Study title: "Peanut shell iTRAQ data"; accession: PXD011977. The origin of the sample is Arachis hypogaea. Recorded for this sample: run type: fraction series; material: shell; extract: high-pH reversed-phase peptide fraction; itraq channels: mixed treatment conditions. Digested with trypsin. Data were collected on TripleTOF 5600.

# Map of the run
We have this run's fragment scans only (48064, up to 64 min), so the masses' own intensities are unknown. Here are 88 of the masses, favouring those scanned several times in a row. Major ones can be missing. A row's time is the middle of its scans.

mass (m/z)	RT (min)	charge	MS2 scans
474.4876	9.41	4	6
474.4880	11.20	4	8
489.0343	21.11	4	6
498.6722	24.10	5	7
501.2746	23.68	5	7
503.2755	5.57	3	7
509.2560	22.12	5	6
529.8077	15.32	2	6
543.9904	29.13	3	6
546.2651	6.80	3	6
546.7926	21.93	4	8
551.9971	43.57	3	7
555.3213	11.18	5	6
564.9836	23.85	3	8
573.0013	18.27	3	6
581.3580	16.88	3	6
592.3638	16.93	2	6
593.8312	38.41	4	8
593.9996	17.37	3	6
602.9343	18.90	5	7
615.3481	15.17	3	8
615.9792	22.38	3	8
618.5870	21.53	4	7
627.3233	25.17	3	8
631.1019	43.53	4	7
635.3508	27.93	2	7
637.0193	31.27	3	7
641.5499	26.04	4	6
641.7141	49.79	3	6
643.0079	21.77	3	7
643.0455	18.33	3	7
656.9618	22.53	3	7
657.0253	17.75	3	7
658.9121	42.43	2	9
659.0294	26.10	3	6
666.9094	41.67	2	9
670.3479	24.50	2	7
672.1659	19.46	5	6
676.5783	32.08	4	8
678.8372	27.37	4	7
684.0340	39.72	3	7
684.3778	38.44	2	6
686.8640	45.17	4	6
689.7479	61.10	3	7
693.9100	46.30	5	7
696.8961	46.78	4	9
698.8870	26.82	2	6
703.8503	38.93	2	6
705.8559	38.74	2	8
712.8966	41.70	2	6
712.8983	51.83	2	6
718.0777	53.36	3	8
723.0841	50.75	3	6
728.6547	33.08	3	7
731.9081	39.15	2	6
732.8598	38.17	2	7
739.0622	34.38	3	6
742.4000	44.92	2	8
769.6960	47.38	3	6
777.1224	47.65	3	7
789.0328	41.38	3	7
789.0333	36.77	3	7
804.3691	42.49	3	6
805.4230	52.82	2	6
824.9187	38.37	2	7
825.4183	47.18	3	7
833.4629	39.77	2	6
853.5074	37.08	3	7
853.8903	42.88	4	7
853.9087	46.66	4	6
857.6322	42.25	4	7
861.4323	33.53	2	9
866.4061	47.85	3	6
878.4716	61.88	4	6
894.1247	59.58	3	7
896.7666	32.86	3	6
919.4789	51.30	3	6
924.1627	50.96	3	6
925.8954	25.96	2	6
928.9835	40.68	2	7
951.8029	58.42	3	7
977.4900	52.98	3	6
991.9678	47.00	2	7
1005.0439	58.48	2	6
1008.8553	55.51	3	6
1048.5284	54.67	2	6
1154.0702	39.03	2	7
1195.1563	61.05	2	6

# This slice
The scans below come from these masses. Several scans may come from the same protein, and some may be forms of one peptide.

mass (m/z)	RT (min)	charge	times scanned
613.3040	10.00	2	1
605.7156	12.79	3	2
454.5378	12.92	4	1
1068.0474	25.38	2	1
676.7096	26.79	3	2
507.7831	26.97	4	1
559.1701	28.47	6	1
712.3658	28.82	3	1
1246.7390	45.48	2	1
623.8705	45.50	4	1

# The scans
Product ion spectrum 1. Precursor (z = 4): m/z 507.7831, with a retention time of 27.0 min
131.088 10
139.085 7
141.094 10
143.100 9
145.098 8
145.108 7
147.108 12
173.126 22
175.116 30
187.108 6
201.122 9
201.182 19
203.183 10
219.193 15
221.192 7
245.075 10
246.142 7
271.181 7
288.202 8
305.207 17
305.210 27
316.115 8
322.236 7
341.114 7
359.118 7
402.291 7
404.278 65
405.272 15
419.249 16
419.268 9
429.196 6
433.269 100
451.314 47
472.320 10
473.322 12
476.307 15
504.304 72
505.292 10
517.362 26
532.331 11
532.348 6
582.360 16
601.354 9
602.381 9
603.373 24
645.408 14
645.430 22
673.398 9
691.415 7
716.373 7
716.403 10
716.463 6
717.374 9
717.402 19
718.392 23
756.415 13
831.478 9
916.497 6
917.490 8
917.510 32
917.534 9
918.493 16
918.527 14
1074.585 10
Peak assignments: 451.314 y1+ +K[+304.2054], 582.360 y2+ +M, 756.415 y4+ +SS, 404.278 b1+ +[+304.2054]-V, 517.362 b2+ +L, 645.430 b3+ +Q, 716.463 b4+ +A, 1074.585 b7+ +QDD, 419.249 y5-H2O++, 359.118 internal-QDD, 429.196 internal-DDVV, 305.210 intact tag
Peptide matches:
1. [+304.2054]-VLQAQDDVVSSMK[+304.2054] [confident, 99%]
Source protein: V-type proton ATPase subunit E (Ahy_A03g012779, A0A445DU44)

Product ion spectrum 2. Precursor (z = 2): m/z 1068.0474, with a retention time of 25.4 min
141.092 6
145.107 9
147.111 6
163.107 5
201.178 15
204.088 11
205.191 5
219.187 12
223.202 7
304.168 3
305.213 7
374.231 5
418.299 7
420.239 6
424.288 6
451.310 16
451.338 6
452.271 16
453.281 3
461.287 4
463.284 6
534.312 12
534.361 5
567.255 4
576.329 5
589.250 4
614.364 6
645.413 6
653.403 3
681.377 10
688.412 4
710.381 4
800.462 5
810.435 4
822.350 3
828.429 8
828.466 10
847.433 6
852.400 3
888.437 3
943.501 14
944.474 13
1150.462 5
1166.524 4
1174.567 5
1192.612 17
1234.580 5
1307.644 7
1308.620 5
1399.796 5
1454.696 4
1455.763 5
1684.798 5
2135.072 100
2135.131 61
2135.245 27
Peak assignments: 451.310 y1+ +K[+304.2054], 1192.612 y7+, 1307.644 y8+ +N[+0.9840], 1454.696 y9+ +F, 463.284 b2+ +[+304.2054]-GT, 534.312 b3+ +A, 681.377 b4+ +F, 828.466 b5+ +F, 943.501 b6+ +N[+0.9840], 1684.798 b12+, 810.435 b5-H2O+, 800.462 a5+, 305.213 intact tag
Peptide matches:
1. [+304.2054]-GTAFFN[+0.9840]ETYGQYK[+304.2054] [confident, 98%]
Source protein: NADP-dependent oxidoreductase domain-containing protein (Ahy_B02g060783, A0A445AJH5)

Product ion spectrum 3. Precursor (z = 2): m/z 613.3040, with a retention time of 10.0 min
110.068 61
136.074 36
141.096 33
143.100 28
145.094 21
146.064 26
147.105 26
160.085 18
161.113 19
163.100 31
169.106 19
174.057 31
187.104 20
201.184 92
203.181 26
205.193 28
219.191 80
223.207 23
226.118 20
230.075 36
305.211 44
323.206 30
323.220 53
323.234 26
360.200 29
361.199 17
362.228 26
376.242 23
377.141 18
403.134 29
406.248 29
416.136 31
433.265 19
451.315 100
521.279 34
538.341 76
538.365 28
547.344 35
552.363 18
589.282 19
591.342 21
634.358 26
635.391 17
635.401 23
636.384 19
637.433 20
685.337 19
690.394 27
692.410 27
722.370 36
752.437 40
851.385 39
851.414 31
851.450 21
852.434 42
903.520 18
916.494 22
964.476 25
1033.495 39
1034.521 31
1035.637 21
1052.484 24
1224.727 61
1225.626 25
Peak assignments: 451.315 y1+ +K[+304.2054], 538.341 y2+ +S, 752.437 y4+ +DV, 174.057 b1+ +[+42.0106]-M, 403.134 b3+ +ND, 1034.521 y7-H2O+, 146.064 a1+, 305.211 intact tag
Peptide matches:
1. [+42.0106]-MNDADVSK[+304.2054] [confident, 98%]
Source protein: V-type proton ATPase subunit E (Ahy_A03g012779, A0A445DU44)

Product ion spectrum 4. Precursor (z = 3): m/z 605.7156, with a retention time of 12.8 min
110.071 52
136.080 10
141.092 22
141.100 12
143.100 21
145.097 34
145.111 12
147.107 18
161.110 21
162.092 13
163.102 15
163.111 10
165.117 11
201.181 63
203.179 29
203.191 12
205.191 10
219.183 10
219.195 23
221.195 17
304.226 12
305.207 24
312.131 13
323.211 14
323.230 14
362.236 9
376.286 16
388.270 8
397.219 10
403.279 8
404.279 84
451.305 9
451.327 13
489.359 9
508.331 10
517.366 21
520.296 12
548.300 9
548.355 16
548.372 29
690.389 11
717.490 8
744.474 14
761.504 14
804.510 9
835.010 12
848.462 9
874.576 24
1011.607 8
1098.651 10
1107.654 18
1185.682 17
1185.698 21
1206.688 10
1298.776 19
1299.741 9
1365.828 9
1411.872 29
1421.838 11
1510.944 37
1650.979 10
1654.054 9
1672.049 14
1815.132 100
Peak assignments: 451.327 y1+ +K[+304.2054], 548.372 y2+ +P, 761.504 y4+ +GR, 874.576 y5+ +L, 1098.651 y7+ +SH, 1185.698 y8+ +S, 1298.776 y9+ +L, 1411.872 y10+ +I, 404.279 b1+ +[+304.2054]-V, 517.366 b2+ +I, 717.490 b4+ +LS, 804.510 b5+ +S, 744.474 y4-NH3+, 376.286 a1+, 1815.132 parent+, 312.131 internal-SSH, 110.071 H immonium
Peptide matches:
1. [+304.2054]-VILSSHLGRPK[+304.2054] [confident, 99%]
Source protein: Phosphoglycerate kinase (Ahy_B08g090730, A0A444Y0K3)

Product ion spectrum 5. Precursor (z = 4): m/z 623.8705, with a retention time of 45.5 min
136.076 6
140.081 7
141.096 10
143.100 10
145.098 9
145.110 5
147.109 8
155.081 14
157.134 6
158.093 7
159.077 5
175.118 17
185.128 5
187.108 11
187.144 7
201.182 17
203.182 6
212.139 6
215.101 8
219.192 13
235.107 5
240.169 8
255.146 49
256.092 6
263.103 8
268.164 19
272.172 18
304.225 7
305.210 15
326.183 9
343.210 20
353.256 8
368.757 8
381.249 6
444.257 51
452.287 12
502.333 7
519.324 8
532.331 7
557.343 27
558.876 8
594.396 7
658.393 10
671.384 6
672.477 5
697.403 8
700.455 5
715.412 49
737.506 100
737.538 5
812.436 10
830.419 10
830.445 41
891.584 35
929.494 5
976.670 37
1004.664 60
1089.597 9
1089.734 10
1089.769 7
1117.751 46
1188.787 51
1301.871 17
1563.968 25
Peak assignments: 175.118 y1+ +R, 272.172 y2+ +P, 343.210 y3+ +A, 444.257 y4+ +T, 557.343 y5+ +L, 658.393 y6+ +T, 715.412 y7+ +G, 830.445 y8+ +D, 929.494 y9+ +V, 737.506 b1+ +[+304.2054]-K[+304.2054], 891.584 b3+ +PG, 1004.664 b4+ +L, 1117.751 b5+ +I, 1188.787 b6+ +A, 1301.871 b7+ +L, 1563.968 b9+ +FD, 158.093 y1-NH3+, 255.146 y2-NH3+, 326.183 y3-NH3+, 697.403 y7-H2O+, 812.436 y8-H2O+, 976.670 a4+, 155.081 internal-PG, 157.134 internal-IA-CO, 159.077 internal-GT, 185.128 internal-IA, 187.108 internal-DV-CO, 215.101 internal-DV, 235.107 internal-FD-CO, 263.103 internal-FD, 268.164 internal-PGL, 381.249 internal-PGLI, 452.287 internal-PGLIA, 305.210 intact tag
Peptide matches:
1. [+304.2054]-K[+304.2054]PGLIALFDVDGTLTAPR [confident, 99%]
Source protein: Phosphomannomutase (Ahy_A04g018356, A0A445DDG6)

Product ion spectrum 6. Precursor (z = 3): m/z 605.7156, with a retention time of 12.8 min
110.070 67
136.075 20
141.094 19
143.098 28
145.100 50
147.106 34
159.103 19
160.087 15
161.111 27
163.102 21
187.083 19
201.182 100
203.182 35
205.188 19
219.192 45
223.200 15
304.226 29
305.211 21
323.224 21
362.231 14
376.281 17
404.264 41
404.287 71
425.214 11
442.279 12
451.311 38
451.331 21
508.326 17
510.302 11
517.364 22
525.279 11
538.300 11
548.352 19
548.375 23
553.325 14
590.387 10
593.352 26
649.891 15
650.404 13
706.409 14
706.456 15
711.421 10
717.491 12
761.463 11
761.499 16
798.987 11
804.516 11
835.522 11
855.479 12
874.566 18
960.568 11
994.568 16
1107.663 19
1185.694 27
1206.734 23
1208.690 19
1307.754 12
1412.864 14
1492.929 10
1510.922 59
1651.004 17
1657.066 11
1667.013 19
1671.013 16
The same precursor as scan 4 and at about the same time. Shared peaks include that scan's b1+, b2+, b4+, b5+, y2+, y4+, y5+ and y8+.
Peak assignments: 451.311 y1+ +K[+304.2054], 548.375 y2+ +P, 761.499 y4+ +GR, 874.566 y5+ +L, 1185.694 y8+ +SSH, 593.352 y8++, 649.891 y9++ +L, 404.287 b1+ +[+304.2054]-V, 517.364 b2+ +I, 717.491 b4+ +LS, 804.516 b5+ +S, 376.281 a1+, 425.214 internal-LSSH, 110.070 H immonium, 305.211 intact tag
Peptide matches:
1. [+304.2054]-VILSSHLGRPK[+304.2054] [confident, 99%]
Source protein: Phosphoglycerate kinase (Ahy_B08g090730, A0A444Y0K3)

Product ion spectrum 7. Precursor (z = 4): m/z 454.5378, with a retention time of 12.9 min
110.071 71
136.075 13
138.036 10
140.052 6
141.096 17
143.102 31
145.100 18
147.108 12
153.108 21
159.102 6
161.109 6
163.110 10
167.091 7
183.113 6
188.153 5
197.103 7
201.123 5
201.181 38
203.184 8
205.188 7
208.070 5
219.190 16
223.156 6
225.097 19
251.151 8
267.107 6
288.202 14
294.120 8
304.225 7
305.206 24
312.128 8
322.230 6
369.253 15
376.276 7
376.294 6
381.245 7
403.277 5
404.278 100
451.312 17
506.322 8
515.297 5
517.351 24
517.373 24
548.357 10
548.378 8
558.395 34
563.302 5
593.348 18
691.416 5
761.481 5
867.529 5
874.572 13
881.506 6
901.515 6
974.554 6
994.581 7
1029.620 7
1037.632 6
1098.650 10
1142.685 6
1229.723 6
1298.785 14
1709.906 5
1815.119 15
The same neutral mass as scan 4, at another charge and at about the same time. The peaks in common include scan 4's b1+, b2+, y2+, y5+, y7+ and y9+.
Peak assignments: 451.312 y1+ +K[+304.2054], 548.378 y2+ +P, 761.481 y4+ +GR, 381.245 y4++, 874.572 y5+ +L, 506.322 y6++ +H, 1098.650 y7+ +S, 593.348 y8++ +S, 1298.785 y9+ +L, 404.278 b1+ +[+304.2054]-V, 517.373 b2+ +I, 376.276 a1+, 1815.119 parent+, 294.120 internal-SSH-H2O, 312.128 internal-SSH, 110.071 H immonium
Peptide matches:
1. [+304.2054]-VILSSHLGRPK[+304.2054] [confident, 99%]
Source protein: Phosphoglycerate kinase (Ahy_B08g090730, A0A444Y0K3)

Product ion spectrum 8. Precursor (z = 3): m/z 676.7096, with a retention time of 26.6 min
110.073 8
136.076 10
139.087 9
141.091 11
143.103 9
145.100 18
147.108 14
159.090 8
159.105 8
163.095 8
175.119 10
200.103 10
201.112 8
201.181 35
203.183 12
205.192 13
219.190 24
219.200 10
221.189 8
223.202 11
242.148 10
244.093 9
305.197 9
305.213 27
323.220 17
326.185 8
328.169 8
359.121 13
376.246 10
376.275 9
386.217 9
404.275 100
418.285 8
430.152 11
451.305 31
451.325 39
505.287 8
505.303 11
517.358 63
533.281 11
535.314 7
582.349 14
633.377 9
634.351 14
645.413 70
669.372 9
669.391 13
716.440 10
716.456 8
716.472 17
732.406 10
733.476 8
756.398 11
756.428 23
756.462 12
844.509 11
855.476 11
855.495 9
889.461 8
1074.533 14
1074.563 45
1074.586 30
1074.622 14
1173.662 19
The same neutral mass as scan 1, at another charge and at about the same time. The peaks in common include that scan's b1+, b2+, b4+, b7+, y1+, y2+ and y4+.
Peak assignments: 451.325 y1+ +K[+304.2054], 582.349 y2+ +M, 669.391 y3+ +S, 756.428 y4+ +S, 855.495 y5+ +V, 756.398 y11++, 404.275 b1+ +[+304.2054]-V, 517.358 b2+ +L, 645.413 b3+ +Q, 716.456 b4+ +A, 844.509 b5+ +Q, 1074.563 b7+ +DD, 1173.662 b8+ +V, 200.103 internal-QA, 242.148 internal-LQ, 244.093 internal-QD, 430.152 internal-AQDD, 305.213 intact tag
Peptide matches:
1. [+304.2054]-VLQAQDDVVSSMK[+304.2054] [confident, 99%]
Source protein: V-type proton ATPase subunit E (Ahy_A03g012779, A0A445DU44)

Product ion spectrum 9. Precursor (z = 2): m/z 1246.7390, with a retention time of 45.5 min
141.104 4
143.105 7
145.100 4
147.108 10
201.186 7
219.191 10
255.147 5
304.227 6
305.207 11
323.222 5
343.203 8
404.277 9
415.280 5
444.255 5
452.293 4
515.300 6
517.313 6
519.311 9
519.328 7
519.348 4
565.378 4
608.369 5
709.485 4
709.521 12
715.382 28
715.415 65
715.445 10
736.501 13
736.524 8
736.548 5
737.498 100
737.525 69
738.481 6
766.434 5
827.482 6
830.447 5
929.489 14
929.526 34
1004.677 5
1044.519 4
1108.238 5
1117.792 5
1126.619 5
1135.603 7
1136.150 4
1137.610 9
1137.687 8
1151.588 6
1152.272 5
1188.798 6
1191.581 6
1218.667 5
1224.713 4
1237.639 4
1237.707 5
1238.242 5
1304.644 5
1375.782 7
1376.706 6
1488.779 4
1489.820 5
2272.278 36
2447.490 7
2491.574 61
The same neutral mass as scan 5, at another charge and at about the same time. Shared peaks include that scan's b4+, b6+, y3+, y4+, y7+, y8+ and y9+.
Peak assignments: 343.203 y3+ +APR, 444.255 y4+ +T, 715.415 y7+ +GTL, 830.447 y8+ +D, 929.489 y9+ +V, 1044.519 y10+ +D, 1191.581 y11+ +F, 1488.779 y14+ +IAL, 737.525 b1+ +[+304.2054]-K[+304.2054], 1004.677 b4+ +PGL, 1188.798 b6+ +IA, 255.147 y2-NH3+, 709.521 a1+, 1238.242 parent-NH3++
Peptide matches:
1. [+304.2054]-K[+304.2054]PGLIALFDVDGTLTAPR [confident, 99%]
Source protein: Phosphomannomutase (Ahy_A04g018356, A0A445DDG6)

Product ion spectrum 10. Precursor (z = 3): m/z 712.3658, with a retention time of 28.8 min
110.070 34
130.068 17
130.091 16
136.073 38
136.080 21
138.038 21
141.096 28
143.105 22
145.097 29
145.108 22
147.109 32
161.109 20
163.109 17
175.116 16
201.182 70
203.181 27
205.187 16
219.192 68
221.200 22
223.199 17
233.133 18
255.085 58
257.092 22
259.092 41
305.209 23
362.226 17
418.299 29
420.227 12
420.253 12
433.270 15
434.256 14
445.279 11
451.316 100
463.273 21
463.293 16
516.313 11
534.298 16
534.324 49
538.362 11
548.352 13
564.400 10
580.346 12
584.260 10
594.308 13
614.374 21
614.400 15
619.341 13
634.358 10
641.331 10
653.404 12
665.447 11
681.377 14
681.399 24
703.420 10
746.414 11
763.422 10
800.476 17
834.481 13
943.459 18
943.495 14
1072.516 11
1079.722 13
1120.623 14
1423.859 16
The same neutral mass as scan 2, in a different charge state, but 3 min later. Recurring here: that scan's b2+, b3+, b4+, b6+ and y1+.
Peak assignments: 451.316 y1+ +K[+304.2054], 614.374 y2+ +Y, 362.226 b1+ +[+304.2054]-G, 463.273 b2+ +T, 534.324 b3+ +A, 681.377 b4+ +F, 943.495 b6+ +FN[+0.9840], 1072.516 b7+ +E, 445.279 b2-H2O+, 516.313 b3-H2O+, 136.073 Y immonium, 305.209 intact tag
Peptide matches:
1. [+304.2054]-GTAFFN[+0.9840]ETYGQYK[+304.2054] [confident, 98%]
Source protein: NADP-dependent oxidoreductase domain-containing protein (Ahy_B02g060783, A0A445AJH5)

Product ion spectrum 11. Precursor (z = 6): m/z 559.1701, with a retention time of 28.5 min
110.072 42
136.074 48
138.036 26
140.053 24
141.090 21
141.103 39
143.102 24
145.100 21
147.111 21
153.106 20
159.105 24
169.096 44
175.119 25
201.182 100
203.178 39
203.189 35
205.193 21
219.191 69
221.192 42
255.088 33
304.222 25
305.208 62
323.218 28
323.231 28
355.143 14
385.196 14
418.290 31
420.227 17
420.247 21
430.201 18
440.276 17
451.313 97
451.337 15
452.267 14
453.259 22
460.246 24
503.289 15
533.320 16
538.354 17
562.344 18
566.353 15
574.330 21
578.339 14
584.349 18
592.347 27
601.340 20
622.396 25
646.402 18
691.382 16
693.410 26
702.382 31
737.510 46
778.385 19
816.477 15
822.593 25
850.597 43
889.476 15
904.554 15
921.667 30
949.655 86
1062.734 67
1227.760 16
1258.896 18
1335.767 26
Peak assignments: 451.313 y1+ +K[+304.2054], 538.354 y2+ +S, 1227.760 y6+, 816.477 y10++, 418.290 b1+ +[+304.2054]-I, 850.597 b2+ +K[+304.2054], 949.655 b3+ +V, 1062.734 b4+ +L, 1335.767 b16++, 822.593 a2+, 921.667 a3+
Peptide matches:
1. [+304.2054]-IK[+304.2054]VLQAQDDVVSSMK[+304.2054]DAASK[+304.2054] [unlikely, 30%]
Source protein: V-type proton ATPase subunit E (Ahy_A03g012779, A0A445DU44), if the peptide is right

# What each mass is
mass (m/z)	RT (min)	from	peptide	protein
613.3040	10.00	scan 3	[+42.0106]-MNDADVSK[+304.2054]	V-type proton ATPase subunit E (A0A445DU44)
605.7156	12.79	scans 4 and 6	[+304.2054]-VILSSHLGRPK[+304.2054]	Phosphoglycerate kinase (A0A444Y0K3)
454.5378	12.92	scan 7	[+304.2054]-VILSSHLGRPK[+304.2054]	Phosphoglycerate kinase (A0A444Y0K3)
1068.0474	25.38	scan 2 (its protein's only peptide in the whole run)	[+304.2054]-GTAFFN[+0.9840]ETYGQYK[+304.2054]	NADP-dependent oxidoreductase domain-containing protein (A0A445AJH5) (rests on one peptide)
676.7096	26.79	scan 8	[+304.2054]-VLQAQDDVVSSMK[+304.2054]	V-type proton ATPase subunit E (A0A445DU44)
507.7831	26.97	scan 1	[+304.2054]-VLQAQDDVVSSMK[+304.2054]	V-type proton ATPase subunit E (A0A445DU44)
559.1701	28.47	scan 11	[+304.2054]-IK[+304.2054]VLQAQDDVVSSMK[+304.2054]DAASK[+304.2054] (only a guess)	V-type proton ATPase subunit E (A0A445DU44), if the peptide is right
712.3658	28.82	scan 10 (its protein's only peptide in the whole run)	[+304.2054]-GTAFFN[+0.9840]ETYGQYK[+304.2054]	NADP-dependent oxidoreductase domain-containing protein (A0A445AJH5) (rests on one peptide)
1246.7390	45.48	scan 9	[+304.2054]-K[+304.2054]PGLIALFDVDGTLTAPR	Phosphomannomutase (A0A445DDG6)
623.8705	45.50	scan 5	[+304.2054]-K[+304.2054]PGLIALFDVDGTLTAPR	Phosphomannomutase (A0A445DDG6)

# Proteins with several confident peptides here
- Scans 1, 3 and 8: 2 peptides of V-type proton ATPase subunit E (Ahy_A03g012779, A0A445DU44). These scans cover residues 1-8 and 81-93 of its 230 residues. Scan 11 may belong here too.